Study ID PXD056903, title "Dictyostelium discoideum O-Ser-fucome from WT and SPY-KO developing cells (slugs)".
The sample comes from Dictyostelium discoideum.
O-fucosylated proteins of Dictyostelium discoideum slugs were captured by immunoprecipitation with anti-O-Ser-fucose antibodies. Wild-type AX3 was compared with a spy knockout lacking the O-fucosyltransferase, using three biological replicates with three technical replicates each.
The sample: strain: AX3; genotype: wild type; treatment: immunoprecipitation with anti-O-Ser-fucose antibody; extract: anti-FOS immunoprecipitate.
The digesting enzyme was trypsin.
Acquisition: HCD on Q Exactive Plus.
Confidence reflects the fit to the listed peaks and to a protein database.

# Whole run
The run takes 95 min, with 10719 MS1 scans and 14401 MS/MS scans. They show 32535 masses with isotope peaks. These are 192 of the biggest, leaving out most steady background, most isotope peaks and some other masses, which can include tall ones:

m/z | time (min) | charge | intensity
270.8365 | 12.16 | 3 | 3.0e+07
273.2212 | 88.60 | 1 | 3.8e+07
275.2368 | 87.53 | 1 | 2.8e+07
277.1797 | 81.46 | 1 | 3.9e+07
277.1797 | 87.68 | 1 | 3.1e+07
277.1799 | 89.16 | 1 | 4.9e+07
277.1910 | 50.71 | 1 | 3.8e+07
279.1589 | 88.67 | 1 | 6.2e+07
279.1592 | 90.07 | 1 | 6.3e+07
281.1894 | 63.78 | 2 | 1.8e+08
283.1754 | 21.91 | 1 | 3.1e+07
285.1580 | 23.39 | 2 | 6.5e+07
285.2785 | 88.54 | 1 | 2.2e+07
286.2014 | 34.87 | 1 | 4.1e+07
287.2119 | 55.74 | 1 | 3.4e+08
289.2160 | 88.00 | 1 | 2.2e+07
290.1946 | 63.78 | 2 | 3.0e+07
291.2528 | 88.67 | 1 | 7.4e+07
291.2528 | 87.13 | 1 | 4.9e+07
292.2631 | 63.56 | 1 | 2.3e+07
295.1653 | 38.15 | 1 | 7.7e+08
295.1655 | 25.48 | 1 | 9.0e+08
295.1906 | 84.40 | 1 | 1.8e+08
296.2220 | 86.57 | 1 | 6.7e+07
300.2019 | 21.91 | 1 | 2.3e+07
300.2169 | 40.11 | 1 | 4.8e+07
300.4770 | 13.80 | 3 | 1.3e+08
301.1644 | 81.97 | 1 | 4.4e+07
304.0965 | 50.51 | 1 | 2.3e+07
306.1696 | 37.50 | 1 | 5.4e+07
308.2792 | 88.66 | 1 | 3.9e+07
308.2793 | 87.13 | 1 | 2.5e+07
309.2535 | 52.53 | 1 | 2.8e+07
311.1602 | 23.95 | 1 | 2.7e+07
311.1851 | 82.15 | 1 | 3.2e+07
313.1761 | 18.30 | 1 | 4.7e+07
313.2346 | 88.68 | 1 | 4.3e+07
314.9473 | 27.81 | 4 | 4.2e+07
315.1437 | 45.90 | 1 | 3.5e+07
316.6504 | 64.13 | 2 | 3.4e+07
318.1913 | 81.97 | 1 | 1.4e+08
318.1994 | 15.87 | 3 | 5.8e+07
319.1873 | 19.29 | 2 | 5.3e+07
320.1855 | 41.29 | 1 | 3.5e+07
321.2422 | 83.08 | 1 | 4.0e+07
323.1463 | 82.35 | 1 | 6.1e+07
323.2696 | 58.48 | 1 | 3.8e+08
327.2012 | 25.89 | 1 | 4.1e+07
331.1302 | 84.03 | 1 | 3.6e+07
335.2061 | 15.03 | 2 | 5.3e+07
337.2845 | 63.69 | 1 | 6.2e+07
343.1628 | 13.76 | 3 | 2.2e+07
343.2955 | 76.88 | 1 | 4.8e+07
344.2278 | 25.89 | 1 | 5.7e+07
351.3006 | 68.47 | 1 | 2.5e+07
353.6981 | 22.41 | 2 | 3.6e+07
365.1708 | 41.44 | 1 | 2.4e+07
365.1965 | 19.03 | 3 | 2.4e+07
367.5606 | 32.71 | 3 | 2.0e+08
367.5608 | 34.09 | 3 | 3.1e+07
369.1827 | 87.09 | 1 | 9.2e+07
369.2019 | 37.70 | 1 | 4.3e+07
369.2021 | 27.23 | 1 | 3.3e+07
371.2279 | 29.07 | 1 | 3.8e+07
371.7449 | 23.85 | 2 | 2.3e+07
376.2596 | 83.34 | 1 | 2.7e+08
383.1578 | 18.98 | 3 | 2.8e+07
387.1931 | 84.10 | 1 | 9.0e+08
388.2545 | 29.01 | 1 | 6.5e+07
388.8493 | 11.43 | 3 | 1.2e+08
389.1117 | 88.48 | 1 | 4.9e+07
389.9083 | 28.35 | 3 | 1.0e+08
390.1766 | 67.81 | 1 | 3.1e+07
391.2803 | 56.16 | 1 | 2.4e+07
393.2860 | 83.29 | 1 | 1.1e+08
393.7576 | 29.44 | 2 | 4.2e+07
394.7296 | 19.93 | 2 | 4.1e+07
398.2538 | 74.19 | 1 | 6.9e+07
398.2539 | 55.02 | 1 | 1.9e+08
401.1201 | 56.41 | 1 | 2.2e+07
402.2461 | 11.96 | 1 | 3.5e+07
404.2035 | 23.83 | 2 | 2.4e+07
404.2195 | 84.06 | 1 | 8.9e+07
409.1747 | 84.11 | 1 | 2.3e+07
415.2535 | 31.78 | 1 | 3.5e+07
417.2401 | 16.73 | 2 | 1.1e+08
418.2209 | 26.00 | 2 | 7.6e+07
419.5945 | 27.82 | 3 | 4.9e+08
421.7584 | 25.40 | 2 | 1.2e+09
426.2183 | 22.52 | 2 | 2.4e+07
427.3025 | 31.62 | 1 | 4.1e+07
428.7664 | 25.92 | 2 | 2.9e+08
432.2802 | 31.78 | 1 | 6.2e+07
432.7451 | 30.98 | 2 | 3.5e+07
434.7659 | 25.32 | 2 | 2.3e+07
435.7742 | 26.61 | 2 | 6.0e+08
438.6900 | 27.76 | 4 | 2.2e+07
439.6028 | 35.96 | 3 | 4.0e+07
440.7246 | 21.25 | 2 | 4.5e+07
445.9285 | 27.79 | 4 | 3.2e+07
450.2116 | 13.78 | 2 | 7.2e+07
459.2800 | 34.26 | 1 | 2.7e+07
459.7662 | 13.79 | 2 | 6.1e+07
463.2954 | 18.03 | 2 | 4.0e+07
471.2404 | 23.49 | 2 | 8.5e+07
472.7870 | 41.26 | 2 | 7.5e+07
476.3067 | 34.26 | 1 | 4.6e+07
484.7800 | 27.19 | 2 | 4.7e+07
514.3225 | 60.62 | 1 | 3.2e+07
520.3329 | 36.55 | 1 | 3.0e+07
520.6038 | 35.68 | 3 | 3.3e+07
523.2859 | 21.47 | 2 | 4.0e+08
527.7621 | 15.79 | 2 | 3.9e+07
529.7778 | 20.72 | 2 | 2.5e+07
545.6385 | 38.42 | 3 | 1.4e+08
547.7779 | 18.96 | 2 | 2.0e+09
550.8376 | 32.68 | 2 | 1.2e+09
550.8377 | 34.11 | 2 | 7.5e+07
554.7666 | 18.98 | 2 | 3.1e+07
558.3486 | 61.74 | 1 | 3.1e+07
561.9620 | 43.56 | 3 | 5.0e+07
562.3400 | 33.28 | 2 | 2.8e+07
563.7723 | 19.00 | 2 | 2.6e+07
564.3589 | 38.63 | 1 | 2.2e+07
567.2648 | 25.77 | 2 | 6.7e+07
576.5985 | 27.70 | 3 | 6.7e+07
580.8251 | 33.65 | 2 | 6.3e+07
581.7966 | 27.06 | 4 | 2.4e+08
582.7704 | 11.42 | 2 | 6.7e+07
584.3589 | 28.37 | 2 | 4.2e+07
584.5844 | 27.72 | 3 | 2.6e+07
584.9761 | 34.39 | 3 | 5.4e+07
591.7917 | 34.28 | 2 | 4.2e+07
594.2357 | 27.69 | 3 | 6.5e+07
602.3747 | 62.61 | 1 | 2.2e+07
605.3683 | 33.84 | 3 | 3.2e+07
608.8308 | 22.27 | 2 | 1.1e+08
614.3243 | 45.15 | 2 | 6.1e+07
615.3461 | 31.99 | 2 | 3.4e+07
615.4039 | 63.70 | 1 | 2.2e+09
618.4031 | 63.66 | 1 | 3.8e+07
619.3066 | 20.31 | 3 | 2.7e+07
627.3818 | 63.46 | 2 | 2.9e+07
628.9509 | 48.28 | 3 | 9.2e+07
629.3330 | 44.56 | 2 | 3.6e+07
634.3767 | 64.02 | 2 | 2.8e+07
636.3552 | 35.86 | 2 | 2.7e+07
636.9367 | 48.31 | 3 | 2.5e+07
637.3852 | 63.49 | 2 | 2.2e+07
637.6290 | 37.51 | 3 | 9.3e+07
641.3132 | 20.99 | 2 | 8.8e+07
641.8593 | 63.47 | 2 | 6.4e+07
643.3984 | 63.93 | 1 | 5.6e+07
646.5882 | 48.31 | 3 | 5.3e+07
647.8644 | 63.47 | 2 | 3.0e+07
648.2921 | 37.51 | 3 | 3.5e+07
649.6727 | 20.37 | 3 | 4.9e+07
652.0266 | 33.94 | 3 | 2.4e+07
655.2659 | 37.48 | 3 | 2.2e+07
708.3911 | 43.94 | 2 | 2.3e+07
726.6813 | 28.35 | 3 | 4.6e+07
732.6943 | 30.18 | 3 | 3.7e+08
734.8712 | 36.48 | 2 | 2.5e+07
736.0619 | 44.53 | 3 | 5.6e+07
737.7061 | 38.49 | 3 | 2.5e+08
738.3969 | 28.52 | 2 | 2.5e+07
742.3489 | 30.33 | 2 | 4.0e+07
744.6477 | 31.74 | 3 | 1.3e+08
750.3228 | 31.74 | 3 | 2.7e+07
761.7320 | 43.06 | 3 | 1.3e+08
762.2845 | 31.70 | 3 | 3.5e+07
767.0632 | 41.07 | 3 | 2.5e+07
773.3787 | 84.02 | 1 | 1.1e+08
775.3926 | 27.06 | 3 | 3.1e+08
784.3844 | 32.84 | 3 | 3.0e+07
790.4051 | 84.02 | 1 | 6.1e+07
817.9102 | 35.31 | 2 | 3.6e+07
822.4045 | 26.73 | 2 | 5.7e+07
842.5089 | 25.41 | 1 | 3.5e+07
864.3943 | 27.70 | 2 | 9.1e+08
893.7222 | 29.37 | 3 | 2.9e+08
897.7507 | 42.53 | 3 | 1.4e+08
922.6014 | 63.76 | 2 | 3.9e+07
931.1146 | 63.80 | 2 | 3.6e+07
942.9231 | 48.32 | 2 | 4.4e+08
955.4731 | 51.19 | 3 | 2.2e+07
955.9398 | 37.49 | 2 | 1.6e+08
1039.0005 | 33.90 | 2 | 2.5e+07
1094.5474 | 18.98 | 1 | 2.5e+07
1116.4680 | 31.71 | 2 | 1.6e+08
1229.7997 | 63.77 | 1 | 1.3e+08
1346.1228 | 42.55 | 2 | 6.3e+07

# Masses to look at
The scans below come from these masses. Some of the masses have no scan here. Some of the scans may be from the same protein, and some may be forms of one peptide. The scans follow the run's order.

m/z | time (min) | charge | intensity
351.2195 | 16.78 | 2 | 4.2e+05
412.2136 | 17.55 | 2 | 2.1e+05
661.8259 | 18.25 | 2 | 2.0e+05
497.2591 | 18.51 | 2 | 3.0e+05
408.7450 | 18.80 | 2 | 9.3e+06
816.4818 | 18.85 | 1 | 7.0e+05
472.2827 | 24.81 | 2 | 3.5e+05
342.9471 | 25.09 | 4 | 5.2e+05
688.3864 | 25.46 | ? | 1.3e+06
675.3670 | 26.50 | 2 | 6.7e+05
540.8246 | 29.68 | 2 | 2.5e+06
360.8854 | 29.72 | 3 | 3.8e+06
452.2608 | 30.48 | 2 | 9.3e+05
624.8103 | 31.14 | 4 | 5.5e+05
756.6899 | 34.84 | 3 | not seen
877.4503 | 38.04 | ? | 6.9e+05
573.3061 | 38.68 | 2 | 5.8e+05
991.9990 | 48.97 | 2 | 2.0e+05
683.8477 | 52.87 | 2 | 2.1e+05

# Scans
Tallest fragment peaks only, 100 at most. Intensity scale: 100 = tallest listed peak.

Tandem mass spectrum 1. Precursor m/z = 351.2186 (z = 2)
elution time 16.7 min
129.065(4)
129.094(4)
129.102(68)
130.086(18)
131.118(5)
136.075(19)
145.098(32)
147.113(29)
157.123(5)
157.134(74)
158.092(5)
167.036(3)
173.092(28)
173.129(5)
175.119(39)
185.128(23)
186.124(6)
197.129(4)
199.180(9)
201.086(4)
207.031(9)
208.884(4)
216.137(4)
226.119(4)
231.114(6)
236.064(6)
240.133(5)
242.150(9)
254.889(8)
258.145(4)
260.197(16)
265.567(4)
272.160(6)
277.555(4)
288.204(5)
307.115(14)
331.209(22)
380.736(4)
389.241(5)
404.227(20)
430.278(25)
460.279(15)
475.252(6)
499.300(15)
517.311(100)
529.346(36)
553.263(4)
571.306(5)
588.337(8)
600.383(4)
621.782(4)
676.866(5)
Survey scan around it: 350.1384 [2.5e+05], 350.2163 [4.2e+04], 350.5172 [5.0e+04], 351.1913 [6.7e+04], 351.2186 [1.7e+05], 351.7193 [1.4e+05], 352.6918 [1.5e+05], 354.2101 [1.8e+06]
Top hit: TAVVGVR 95%
Source protein: NADH:ubiquinone reductase (non-electrogenic) (DDB_G0271532, Q86AE2)
Peak assignments: 145.098 is a2; 158.092 is y1-17; 173.092 is b2; 175.119 is y1; 272.160 is b3; 331.209 is y3; 430.278 is y4; 529.346 is y5; 600.383 is y6

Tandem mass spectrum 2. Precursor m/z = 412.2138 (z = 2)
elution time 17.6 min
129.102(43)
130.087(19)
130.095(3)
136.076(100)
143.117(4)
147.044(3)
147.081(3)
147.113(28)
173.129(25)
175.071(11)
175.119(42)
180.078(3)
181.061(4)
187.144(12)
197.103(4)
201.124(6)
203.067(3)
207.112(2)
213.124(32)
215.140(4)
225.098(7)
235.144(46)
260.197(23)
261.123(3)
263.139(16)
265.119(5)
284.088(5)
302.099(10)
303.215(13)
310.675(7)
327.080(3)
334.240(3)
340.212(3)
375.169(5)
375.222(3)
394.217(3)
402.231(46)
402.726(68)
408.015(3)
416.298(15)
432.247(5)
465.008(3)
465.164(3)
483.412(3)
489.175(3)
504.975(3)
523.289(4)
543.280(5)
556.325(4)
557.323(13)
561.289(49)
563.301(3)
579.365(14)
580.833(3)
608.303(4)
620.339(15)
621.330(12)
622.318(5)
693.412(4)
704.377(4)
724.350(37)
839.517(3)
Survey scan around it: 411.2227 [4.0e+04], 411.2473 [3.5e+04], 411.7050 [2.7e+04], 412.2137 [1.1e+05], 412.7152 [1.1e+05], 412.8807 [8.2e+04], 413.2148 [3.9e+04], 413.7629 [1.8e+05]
Top hit: VYEGDIK 98%
Source protein: Cyclic AMP-inducible protein BP74 (cigA, P14606)
Peak assignments: 129.102 is y1-18; 130.087 is y1-17; 136.076 is imm. Y; 147.113 is y1; 235.144 is a2; 260.197 is y2; 263.139 is b2; 284.088 is EGD-18 internal; 302.099 is EGD internal; 375.222 is y3; 432.247 is y4; 465.164 is YEGD internal; 543.280 is y5-18; 561.289 is y5; 724.350 is y6

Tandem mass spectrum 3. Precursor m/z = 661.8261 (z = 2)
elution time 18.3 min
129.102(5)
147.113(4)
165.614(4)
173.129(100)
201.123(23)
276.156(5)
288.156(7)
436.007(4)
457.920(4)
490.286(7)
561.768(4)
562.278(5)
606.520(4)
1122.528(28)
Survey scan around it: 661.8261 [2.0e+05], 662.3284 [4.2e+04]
Top hit: SISSSNQETLEK 85%
Source protein: PH domain-containing rcdII (rcdII, Q54Q72)
Peak assignments: 129.102 is y1-18; 147.113 is y1; 173.129 is a2; 201.123 is b2; 276.156 is y2; 288.156 is b3; 490.286 is y4; 561.768 is y10(2+); 1122.528 is y10

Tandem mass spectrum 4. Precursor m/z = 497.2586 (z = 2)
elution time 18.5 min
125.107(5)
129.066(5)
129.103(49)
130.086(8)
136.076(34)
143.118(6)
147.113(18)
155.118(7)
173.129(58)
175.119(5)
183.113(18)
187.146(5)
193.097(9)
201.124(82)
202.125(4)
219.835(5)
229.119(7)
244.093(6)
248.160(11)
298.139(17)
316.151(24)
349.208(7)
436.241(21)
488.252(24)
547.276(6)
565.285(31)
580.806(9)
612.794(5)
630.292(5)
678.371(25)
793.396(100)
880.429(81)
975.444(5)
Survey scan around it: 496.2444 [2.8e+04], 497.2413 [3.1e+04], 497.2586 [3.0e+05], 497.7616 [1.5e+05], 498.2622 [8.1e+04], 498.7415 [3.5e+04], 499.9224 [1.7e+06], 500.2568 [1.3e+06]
Top hit: LSDLESTTK 99%
Source protein: Large ribosomal subunit protein bL28m (DDB_G0281601, Q54TR3)
Peak assignments: 129.103 is y1-18; 130.086 is y1-17; 147.113 is y1; 173.129 is a2; 183.113 is b2-18; 201.124 is b2; 202.125 is b2 iso1; 229.119 is DL internal; 248.160 is y2; 298.139 is b3-18; 316.151 is b3; 349.208 is y3; 436.241 is y4; 488.252 is parent-18(2+); 547.276 is y5-18; 565.285 is y5; 678.371 is y6; 793.396 is y7; 880.429 is y8

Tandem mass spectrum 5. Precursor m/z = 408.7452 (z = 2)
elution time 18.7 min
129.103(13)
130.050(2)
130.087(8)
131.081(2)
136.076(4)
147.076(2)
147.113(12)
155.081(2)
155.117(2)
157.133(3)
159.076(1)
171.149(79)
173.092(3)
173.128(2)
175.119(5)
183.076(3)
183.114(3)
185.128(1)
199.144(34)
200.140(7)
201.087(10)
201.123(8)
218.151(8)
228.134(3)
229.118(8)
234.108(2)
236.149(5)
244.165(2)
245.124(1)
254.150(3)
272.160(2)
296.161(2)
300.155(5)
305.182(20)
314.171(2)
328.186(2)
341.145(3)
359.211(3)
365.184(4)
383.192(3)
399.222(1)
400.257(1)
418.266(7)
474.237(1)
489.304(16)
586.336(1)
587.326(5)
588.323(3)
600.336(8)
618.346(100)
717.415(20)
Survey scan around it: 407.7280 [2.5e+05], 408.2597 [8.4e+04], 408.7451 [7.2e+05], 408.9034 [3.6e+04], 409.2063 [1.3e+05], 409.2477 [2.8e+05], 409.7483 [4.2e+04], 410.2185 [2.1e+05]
Top hit: VVEALSAK 99%
Source protein: Small ribosomal subunit protein uS11 (rps14, Q54EG3)
Peak assignments: 129.103 is y1-18; 130.087 is y1-17; 131.081 is SA-28 internal; 147.113 is y1; 157.133 is AL-28 internal; 159.076 is SA internal; 171.149 is a2; 173.092 is EA-28 internal; 183.076 is EA-18 internal; 185.128 is AL internal; 199.144 is b2; 200.140 is y2-18; 201.087 is EA internal; 201.123 is y2-17; 218.151 is y2; 229.118 is VE internal; 236.149 is y5-18(2+); 254.150 is ALS-18 internal; 272.160 is ALS internal; 296.161 is EAL-18 internal; 300.155 is VEA internal; 305.182 is y3; 314.171 is EAL internal; 328.186 is b3; 359.211 is y7(2+); 399.222 is b4; 400.257 is y4-18; 418.266 is y4; 489.304 is y5; 600.336 is y6-18; 618.346 is y6; 717.415 is y7

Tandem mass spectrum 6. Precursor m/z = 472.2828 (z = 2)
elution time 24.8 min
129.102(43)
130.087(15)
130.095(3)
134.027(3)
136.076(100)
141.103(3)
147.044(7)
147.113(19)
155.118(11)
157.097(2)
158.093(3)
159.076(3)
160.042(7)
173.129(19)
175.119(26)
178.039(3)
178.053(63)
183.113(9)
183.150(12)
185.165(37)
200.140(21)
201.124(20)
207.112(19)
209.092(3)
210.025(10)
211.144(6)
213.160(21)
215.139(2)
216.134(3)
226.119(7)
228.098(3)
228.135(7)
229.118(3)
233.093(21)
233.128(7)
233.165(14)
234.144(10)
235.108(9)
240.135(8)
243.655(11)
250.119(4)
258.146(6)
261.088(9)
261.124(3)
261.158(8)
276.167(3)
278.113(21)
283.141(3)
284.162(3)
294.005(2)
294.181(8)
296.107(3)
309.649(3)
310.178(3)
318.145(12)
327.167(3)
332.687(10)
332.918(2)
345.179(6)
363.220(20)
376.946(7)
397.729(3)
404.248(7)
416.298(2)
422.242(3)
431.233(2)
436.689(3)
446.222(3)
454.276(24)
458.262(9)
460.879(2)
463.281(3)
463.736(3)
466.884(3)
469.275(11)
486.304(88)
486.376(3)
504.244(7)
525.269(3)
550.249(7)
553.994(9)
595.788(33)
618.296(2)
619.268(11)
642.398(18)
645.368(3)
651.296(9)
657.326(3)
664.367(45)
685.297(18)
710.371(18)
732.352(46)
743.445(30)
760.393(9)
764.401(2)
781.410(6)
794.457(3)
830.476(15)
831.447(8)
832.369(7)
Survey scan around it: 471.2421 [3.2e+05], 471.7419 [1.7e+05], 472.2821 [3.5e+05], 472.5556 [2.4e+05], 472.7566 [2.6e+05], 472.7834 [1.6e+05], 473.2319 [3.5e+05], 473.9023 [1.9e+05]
Top hit: LSTGVPITR 85%
Source protein: PH domain-containing rcdII (rcdII, Q54Q72)
Peak assignments: 158.093 is y1-17; 173.129 is a2; 175.119 is y1; 183.113 is b2-18; 201.124 is b2; 240.135 is TGV-18 internal; 243.655 is y4(2+); 258.146 is TGV internal; 276.167 is y2; 284.162 is b3-18; 345.179 is STGV internal; 363.220 is y7-18(2+); 458.262 is b5; 463.281 is parent-18(2+); 469.275 is y4-17; 486.304 is y4; 642.398 is y6; 743.445 is y7; 830.476 is y8

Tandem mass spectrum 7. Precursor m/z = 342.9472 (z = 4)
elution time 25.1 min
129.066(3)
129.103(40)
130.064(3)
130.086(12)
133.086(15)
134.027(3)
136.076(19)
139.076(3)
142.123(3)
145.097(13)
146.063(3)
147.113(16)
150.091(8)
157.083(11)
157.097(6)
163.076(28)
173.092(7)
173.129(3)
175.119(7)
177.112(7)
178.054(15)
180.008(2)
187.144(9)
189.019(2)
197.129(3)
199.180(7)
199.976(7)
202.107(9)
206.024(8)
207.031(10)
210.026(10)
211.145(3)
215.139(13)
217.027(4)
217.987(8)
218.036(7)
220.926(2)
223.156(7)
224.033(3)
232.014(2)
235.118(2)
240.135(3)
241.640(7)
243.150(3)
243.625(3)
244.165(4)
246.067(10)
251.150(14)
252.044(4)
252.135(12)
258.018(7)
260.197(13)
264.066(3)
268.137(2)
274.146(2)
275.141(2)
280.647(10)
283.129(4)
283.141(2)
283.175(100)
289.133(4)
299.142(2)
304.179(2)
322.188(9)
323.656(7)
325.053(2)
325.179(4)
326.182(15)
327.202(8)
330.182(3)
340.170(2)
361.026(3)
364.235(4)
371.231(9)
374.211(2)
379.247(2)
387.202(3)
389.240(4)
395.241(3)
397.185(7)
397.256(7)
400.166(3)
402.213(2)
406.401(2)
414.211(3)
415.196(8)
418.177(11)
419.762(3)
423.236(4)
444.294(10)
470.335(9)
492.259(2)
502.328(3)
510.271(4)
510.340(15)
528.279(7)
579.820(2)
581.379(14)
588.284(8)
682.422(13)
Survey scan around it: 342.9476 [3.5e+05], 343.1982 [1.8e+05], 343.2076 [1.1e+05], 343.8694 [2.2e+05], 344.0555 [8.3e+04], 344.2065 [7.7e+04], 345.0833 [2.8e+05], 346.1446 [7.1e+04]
Top hit: C[+57.0215]KELGVTALHIK 99%
Source protein: Small ribosomal subunit protein uS11 (rps14, Q54EG3)
Peak assignments: 129.103 is y1-18; 130.086 is y1-17; 147.113 is y1; 260.197 is y2; 289.133 is b2; 379.247 is y3-18; 397.256 is y3; 400.166 is b3-18; 418.177 is b3; 419.762 is y8(2+); 510.340 is y4; 581.379 is y5; 588.284 is b5; 682.422 is y6

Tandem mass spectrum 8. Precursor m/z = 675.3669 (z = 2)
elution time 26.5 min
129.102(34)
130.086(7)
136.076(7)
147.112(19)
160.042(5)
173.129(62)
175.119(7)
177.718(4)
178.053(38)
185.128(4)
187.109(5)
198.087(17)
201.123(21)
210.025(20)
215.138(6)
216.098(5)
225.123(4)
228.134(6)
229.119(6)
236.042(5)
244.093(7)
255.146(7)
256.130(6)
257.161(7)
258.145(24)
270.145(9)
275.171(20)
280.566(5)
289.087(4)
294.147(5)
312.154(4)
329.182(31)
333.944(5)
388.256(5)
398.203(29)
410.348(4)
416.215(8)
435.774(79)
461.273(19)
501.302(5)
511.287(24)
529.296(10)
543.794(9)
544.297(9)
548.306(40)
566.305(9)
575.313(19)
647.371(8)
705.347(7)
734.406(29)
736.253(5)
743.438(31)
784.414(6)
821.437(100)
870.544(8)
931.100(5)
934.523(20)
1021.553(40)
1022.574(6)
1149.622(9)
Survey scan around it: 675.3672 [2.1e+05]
Top hit: SLQSISSVSSVQK 99%
Source protein: Uncharacterized transmembrane protein DDB_G0286193 (DDB_G0286193, Q54M59)
Peak assignments: 129.102 is y1-18; 130.086 is y1-17; 147.112 is y1; 173.129 is a2; 187.109 is SV internal; 198.087 is QS-18 internal; 201.123 is b2; 216.098 is QS internal; 228.134 is VQ internal; 257.161 is y2-18; 258.145 is y2-17; 275.171 is y2; 312.154 is b3-17; 329.182 is b3; 398.203 is b4-18; 416.215 is b4; 461.273 is y4; 501.302 is a5; 511.287 is y10(2+); 529.296 is b5; 548.306 is y5; 566.305 is y11-18(2+); 575.313 is y11(2+); 647.371 is y6; 734.406 is y7; 784.414 is b8-18; 821.437 is y8; 934.523 is y9; 1021.553 is y10; 1149.622 is y11

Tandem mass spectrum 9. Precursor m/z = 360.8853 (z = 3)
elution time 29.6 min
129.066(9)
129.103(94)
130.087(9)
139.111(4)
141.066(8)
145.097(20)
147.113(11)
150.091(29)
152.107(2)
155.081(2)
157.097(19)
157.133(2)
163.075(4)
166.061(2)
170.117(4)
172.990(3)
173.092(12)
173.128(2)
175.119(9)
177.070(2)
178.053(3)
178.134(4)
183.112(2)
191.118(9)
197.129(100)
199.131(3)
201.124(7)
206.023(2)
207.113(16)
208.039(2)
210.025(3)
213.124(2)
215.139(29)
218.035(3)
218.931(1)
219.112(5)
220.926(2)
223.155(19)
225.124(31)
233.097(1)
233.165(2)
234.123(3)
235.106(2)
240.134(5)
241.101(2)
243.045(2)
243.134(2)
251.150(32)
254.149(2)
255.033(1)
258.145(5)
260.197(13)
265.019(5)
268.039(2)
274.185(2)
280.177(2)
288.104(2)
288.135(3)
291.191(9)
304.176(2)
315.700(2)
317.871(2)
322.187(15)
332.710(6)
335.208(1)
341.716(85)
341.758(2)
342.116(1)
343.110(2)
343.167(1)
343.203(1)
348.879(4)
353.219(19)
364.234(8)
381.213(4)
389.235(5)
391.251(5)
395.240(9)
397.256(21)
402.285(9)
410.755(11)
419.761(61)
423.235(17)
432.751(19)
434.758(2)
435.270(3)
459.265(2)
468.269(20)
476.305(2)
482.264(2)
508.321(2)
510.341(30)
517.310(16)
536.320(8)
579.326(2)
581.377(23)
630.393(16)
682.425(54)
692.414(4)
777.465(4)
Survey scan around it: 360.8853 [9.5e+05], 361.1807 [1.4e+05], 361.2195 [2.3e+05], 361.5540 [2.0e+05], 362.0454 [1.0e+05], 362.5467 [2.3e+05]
Compared with scan 7, the neutral mass is about 288.13 Da lighter. The peaks in common include that scan's y1, y2, y3, y4, y5, y6 and y8(2+).
Top hit: ELGVTALHIK 99%
Source protein: Small ribosomal subunit protein uS11 (rps14, Q54EG3)
Peak assignments: 129.103 is y1-18; 130.087 is y1-17; 147.113 is y1; 199.131 is y3(2+); 215.139 is a2; 225.124 is b2-18; 240.134 is GVT-18 internal; 243.134 is b2; 258.145 is GVT internal; 260.197 is y2; 280.177 is y8(3+); 291.191 is y5(2+); 317.871 is y9(3+); 322.187 is ALH internal; 332.710 is y6-18(2+); 341.716 is y6(2+); 364.234 is LHI internal; 381.213 is b4-18; 391.251 is y7(2+); 397.256 is y3; 410.755 is y8-18(2+); 419.761 is y8(2+); 423.235 is TALH internal; 435.270 is ALHI internal; 476.305 is y9(2+); 482.264 is b5-18; 510.341 is y4; 581.377 is y5; 682.425 is y6
Probably co-isolated: FASFIDKVR (3+, m/z 361.54): 175.119 is y1; 219.112 is b2; 402.285 is y3; 517.310 is y4; 630.393 is y5; 777.465 is y6

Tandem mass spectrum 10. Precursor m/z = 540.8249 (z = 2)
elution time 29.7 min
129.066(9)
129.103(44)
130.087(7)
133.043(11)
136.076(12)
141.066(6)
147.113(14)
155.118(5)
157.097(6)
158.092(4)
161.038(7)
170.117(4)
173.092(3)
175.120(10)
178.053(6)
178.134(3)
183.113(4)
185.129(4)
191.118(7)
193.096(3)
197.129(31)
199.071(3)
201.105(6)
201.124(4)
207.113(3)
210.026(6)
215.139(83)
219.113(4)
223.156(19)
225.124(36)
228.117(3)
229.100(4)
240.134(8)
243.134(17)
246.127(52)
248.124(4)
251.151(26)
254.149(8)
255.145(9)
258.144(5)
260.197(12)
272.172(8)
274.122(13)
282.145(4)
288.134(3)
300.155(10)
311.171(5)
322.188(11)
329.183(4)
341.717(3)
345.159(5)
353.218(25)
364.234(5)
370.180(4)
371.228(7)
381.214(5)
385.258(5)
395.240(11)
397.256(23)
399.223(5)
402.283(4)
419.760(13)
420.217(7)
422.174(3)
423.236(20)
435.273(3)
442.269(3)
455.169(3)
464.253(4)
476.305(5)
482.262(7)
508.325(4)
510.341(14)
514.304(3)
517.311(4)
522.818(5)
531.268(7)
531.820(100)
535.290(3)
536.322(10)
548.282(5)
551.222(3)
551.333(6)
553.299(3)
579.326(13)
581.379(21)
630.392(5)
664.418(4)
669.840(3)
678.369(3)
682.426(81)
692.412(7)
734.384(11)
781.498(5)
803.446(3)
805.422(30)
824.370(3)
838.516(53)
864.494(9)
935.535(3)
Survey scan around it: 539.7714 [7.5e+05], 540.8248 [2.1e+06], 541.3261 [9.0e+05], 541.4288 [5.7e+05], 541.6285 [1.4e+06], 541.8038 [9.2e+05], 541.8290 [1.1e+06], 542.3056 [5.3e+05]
Same neutral mass as scan 9, in a different charge state and at about the same time. Shared peaks include that scan's y2, y3, y4, y5, y6, y6(2+), y8(2+) and y9(2+).
Top hit: ELGVTALHIK 99%
Source protein: Small ribosomal subunit protein uS11 (rps14, Q54EG3)
Peak assignments: 129.103 is y1-18; 130.087 is y1-17; 147.113 is y1; 157.097 is GV internal; 173.092 is TA internal; 183.113 is VT-18 internal; 185.129 is AL internal; 201.124 is VT internal; 215.139 is a2; 223.156 is LH-28 internal; 225.124 is b2-18; 240.134 is GVT-18 internal; 243.134 is b2; 251.151 is LH internal; 258.144 is GVT internal; 260.197 is y2; 282.145 is b3-18; 300.155 is b3; 322.188 is ALH internal; 329.183 is GVTA internal; 341.717 is y6(2+); 364.234 is LHI internal; 371.228 is a4; 381.214 is b4-18; 397.256 is y3; 399.223 is b4; 419.760 is y8(2+); 423.236 is TALH internal; 435.273 is ALHI internal; 476.305 is y9(2+); 482.262 is b5-18; 510.341 is y4; 531.820 is parent-18(2+); 553.299 is b6-18; 581.379 is y5; 664.418 is y6-18; 682.426 is y6; 781.498 is y7; 803.446 is b8-18; 838.516 is y8

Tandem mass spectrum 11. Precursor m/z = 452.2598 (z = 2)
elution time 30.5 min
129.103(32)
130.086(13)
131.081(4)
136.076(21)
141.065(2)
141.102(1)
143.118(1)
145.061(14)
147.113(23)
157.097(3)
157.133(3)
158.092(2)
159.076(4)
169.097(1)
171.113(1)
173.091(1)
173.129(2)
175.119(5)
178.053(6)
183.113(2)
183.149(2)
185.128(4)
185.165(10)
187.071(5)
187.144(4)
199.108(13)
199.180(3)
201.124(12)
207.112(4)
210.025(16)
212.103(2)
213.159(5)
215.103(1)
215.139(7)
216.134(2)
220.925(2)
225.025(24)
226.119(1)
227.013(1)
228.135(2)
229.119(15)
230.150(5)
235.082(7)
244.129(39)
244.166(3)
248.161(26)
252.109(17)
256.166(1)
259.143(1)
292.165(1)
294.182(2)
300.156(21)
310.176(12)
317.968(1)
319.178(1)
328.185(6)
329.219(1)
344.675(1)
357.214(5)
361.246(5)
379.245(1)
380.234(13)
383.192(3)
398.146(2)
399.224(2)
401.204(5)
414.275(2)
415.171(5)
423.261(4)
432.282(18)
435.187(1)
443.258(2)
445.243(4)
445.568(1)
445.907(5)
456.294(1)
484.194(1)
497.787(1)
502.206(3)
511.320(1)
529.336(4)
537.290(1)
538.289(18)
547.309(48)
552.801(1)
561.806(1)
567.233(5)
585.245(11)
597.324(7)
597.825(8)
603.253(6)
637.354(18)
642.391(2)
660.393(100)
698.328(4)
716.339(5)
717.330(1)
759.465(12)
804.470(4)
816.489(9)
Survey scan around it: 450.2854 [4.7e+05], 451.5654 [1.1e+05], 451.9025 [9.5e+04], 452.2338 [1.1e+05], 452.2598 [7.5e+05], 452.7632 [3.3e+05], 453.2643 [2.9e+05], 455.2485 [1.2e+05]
Top hit: SGVIDALTK 99%
Source protein: c-Myc-binding protein homolog (mycbp, Q54I57)
Peak assignments: 129.103 is y1-18; 130.086 is y1-17; 145.061 is b2; 147.113 is y1; 157.097 is GV internal; 157.133 is AL-28 internal; 159.076 is DA-28 internal; 185.128 is AL internal; 185.165 is VI-28 internal; 187.071 is DA internal; 187.144 is LT-28 internal; 201.124 is ID-28 internal; 213.159 is VI internal; 215.139 is LT internal; 216.134 is a3; 226.119 is b3-18; 229.119 is ID internal; 230.150 is y2-18; 244.129 is b3; 248.161 is y2; 300.156 is IDA internal; 328.185 is VID internal; 329.219 is a4; 357.214 is b4; 361.246 is y3; 380.234 is y7(2+); 399.224 is VIDA internal; 401.204 is DALT internal; 414.275 is y4-18; 432.282 is y4; 443.258 is parent-18(2+); 547.309 is y5; 660.393 is y6; 759.465 is y7; 816.489 is y8
Probably co-isolated: NHYSTLVDIYK (3+, m/z 451.57): 252.109 is b2; 310.176 is y2; 415.171 is b3; 423.261 is y3; 502.206 is b4; 538.289 is y4; 603.253 is b5; 637.354 is y5; 716.339 is b6

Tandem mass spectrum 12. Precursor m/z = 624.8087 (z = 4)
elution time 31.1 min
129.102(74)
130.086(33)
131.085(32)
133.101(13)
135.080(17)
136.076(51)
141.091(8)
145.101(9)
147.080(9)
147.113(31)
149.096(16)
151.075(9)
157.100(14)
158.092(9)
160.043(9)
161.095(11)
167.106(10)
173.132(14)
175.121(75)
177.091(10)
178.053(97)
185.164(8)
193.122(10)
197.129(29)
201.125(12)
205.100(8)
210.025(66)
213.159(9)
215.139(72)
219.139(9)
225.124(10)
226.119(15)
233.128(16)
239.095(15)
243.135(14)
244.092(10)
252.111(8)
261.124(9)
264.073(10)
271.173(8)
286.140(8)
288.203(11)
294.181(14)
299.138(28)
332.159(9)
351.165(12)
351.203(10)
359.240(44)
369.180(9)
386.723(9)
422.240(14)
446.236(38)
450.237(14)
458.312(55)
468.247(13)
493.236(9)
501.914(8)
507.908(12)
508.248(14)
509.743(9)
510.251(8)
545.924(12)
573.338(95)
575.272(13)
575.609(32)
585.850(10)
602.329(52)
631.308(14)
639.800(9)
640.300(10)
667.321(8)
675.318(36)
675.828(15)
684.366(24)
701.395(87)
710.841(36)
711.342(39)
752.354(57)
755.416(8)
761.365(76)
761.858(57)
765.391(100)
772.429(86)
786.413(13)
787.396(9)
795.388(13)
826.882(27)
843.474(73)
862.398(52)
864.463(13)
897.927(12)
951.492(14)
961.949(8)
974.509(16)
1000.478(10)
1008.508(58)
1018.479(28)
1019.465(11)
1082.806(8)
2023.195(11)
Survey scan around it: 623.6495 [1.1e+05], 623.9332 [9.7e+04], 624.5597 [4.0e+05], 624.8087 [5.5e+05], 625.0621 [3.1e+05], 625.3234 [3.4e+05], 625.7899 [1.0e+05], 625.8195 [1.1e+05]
Top hit: VKTDRDESSPYAATMAAQDVALR with an M+1 precursor 98%
Source protein: Small ribosomal subunit protein uS11 (rps14, Q54EG3)
Peak assignments: 136.076 is imm. Y; 158.092 is y1-17; 175.121 is y1; 233.128 is PY-28 internal; 244.092 is QD internal; 261.124 is PY internal; 271.173 is y2-17; 286.140 is DVA internal; 288.203 is y2; 332.159 is PYA internal; 351.203 is y6(2+); 359.240 is y3; 386.723 is y7(2+); 422.240 is y8(2+); 458.312 is y4; 507.908 is b14(3+); 509.743 is b9(2+); 573.338 is y5; 575.272 is b16(3+); 575.609 is b16(3+) iso1; 639.800 is b11(2+); 640.300 is b11(2+) iso1; 675.318 is b12(2+); 684.366 is y6-17; 701.395 is y6; 710.841 is b13(2+); 711.342 is b13(2+) iso1; 752.354 is b14-18(2+); 755.416 is y7-17; 761.365 is b14(2+); 772.429 is y7; 826.882 is b15(2+); 843.474 is y8; 862.398 is b16(2+); 897.927 is b17(2+); 961.949 is b18(2+); 974.509 is y9; 1000.478 is b9-18; 1018.479 is b9; 1019.465 is b19(2+)

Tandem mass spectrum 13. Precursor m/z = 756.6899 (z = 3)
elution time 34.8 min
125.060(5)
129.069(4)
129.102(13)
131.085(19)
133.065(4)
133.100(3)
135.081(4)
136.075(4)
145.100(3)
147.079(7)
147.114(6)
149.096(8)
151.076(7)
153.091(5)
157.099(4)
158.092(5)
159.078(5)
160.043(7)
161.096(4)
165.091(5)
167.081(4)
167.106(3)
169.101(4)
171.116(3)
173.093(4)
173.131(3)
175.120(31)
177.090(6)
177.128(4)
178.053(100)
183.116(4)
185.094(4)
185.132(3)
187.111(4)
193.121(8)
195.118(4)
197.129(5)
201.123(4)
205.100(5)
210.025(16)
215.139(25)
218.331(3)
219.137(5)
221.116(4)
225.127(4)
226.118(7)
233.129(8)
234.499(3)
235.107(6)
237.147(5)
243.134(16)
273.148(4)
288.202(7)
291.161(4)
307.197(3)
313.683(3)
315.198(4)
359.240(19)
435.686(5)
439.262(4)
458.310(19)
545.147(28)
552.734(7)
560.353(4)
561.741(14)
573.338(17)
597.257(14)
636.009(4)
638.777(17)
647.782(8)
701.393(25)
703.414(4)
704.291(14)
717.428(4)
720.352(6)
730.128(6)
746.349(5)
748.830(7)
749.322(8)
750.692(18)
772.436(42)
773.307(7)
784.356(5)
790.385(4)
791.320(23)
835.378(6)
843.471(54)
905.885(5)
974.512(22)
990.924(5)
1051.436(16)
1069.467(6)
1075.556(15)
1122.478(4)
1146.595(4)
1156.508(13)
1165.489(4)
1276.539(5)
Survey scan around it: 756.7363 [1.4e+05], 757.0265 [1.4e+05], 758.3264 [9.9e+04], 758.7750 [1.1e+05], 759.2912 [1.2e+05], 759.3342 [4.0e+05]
Top hit: TDRDESSPYAATMAAQDVALR 99%
Source protein: Small ribosomal subunit protein uS11 (rps14, Q54EG3)
Peak assignments: 136.075 is imm. Y; 145.100 is AT-28 internal; 157.099 is SP-28 internal; 158.092 is y1-17; 167.081 is SP-18 internal; 173.093 is AT internal; 175.120 is y1; 185.094 is SP internal; 235.107 is YA internal; 288.202 is y2; 359.240 is y3; 435.686 is b8-18(2+); 458.310 is y4; 552.734 is b10-18(2+); 561.741 is b10(2+); 573.338 is y5; 597.257 is b11(2+); 638.777 is b12-18(2+); 647.782 is b12(2+); 701.393 is y6; 704.291 is b6; 748.830 is b14(2+); 750.692 is parent-18(3+); 772.436 is y7; 773.307 is b7-18; 791.320 is b7; 843.471 is y8; 905.885 is b17(2+); 974.512 is y9; 990.924 is b19(2+); 1051.436 is b9; 1075.556 is y10; 1122.478 is b10; 1146.595 is y11; 1276.539 is b12-18

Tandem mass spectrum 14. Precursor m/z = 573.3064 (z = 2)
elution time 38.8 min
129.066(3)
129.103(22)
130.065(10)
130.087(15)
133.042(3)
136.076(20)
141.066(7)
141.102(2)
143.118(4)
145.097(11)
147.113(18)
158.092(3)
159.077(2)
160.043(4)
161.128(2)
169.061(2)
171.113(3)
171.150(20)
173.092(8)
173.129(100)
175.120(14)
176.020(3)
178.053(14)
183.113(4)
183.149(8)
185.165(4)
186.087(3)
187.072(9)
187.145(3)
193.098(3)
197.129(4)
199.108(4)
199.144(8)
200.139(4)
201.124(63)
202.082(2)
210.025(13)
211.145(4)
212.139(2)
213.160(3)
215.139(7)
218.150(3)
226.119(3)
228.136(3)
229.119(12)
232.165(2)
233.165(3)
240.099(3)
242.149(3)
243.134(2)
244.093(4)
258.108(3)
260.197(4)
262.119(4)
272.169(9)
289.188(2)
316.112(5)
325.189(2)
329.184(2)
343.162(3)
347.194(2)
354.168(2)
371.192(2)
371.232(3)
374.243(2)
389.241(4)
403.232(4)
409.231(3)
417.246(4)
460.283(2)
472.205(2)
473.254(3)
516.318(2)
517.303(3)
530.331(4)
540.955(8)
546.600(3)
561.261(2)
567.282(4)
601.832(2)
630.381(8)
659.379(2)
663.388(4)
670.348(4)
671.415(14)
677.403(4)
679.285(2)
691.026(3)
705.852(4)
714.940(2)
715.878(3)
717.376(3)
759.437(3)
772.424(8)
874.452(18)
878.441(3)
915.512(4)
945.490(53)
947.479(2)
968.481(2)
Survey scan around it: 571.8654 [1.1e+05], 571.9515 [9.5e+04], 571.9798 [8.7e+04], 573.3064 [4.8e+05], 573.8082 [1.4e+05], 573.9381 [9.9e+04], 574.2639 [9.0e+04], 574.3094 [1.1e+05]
Top hit: SLADEIQELK 99%
Source protein: Uncharacterized protein (DDB_G0291896, Q54DZ8)
Peak assignments: 129.103 is y1-18; 130.087 is y1-17; 147.113 is y1; 159.077 is AD-28 internal; 173.129 is a2; 183.113 is b2-18; 187.072 is AD internal; 201.124 is b2; 215.139 is EI-28 internal; 240.099 is QE-18 internal; 242.149 is IQ internal; 243.134 is EI internal; 258.108 is QE internal; 260.197 is y2; 371.192 is EIQ internal; 371.232 is y3-18; 389.241 is y3; 473.254 is y8(2+); 517.303 is y4; 630.381 is y5; 759.437 is y6; 874.452 is y7; 945.490 is y8

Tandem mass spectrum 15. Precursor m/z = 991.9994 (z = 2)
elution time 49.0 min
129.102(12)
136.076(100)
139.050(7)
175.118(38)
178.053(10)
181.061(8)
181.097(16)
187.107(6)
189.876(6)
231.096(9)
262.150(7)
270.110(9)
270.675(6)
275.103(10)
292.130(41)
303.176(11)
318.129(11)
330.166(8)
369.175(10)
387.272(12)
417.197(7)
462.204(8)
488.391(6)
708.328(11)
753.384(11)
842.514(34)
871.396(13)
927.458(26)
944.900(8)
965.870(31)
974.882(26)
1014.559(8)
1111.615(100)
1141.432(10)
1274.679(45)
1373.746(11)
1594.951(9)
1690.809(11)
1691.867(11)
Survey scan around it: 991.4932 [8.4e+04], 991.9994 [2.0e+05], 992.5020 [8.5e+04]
Top hit: YQSTEVYPGDVIQDVLR with an M+1 precursor 99%
Source protein: Cyclic AMP-inducible protein BP74 (cigA, P14606)
Peak assignments: 136.076 is imm. Y; 175.118 is y1; 270.110 is PGD internal; 275.103 is b2-17; 292.130 is b2; 318.129 is STE internal; 330.166 is TEV internal; 369.175 is PGDV internal; 387.272 is y3; 417.197 is STEV internal; 462.204 is b4-18; 708.328 is b6; 842.514 is y7; 871.396 is b7; 1014.559 is y9; 1111.615 is y10; 1274.679 is y11; 1373.746 is y12

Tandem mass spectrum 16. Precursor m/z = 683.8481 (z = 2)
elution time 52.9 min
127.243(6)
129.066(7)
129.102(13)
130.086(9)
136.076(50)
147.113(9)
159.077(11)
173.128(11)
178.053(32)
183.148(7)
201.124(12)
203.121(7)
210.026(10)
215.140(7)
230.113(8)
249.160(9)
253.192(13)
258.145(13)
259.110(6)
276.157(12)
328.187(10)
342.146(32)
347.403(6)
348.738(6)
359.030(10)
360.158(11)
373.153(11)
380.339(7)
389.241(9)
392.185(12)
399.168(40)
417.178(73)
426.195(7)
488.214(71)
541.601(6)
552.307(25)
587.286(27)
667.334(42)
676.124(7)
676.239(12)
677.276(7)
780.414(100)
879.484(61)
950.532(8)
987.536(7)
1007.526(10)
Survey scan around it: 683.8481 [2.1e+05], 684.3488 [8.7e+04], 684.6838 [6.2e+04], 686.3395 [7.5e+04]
Top hit: [-17.0265]-QFTGAVIDYIEK 99%
Source protein: Isocitrate dehydrogenase [NAD] regulatory subunit B, mitochondrial (idhB, Q54B68)
Peak assignments: 129.066 is GA internal; 129.102 is y1-18; 130.086 is y1-17; 136.076 is imm. Y; 147.113 is y1; 159.077 is TG internal; 230.113 is TGA internal; 258.145 is y2-18; 259.110 is b2; 276.157 is y2; 328.187 is VID internal; 342.146 is b3-18; 360.158 is b3; 389.241 is y3; 392.185 is IDY internal; 399.168 is b4-18; 417.178 is b4; 488.214 is b5; 552.307 is y4; 587.286 is b6; 667.334 is y5; 780.414 is y6; 879.484 is y7; 950.532 is y8

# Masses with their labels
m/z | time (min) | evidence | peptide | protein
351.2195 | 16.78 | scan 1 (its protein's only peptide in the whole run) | TAVVGVR | NADH:ubiquinone reductase (non-electrogenic) (Q86AE2) (rests on one peptide)
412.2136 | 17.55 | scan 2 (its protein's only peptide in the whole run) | VYEGDIK | cigA (rests on one peptide)
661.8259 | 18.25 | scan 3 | SISSSNQETLEK | rcdII
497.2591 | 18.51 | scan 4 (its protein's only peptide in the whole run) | LSDLESTTK | Large ribosomal subunit protein bL28m (Q54TR3) (rests on one peptide)
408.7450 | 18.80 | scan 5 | VVEALSAK | rps14
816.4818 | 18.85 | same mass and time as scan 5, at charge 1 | VVEALSAK | rps14
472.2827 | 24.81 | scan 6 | LSTGVPITR | rcdII
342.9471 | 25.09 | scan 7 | C[+57.0215]KELGVTALHIK | rps14
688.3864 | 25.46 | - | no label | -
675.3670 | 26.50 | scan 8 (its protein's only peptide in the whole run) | SLQSISSVSSVQK | DDB_G0286193 (rests on one peptide)
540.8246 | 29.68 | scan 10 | ELGVTALHIK | rps14
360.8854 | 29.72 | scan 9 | ELGVTALHIK | rps14
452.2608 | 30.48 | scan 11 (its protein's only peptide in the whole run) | SGVIDALTK | mycbp (rests on one peptide)
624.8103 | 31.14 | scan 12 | VKTDRDESSPYAATMAAQDVALR with an M+1 precursor | rps14
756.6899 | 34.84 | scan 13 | TDRDESSPYAATMAAQDVALR | rps14
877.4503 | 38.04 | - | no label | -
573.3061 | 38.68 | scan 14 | SLADEIQELK | Uncharacterized protein (Q54DZ8)
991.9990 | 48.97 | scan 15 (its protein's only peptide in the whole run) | YQSTEVYPGDVIQDVLR with an M+1 precursor | cigA (rests on one peptide)
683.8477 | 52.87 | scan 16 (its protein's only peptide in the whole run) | [-17.0265]-QFTGAVIDYIEK | idhB (rests on one peptide)

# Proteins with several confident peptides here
- Scans 2 and 15: 2 peptides of Cyclic AMP-inducible protein BP74 (cigA, P14606). These scans cover residues 154-160 and 453-469 of its 814 residues.
- Scans 3 and 6: 2 peptides of PH domain-containing rcdII (rcdII, Q54Q72). These scans cover residues 330-338 and 364-375 of its 464 residues.
- Scans 5, 7, 9, 10, 12 and 13: 5 peptides of Small ribosomal subunit protein uS11 (rps14, Q54EG3). These scans cover residues 12-19 and 63-97 of its 152 residues.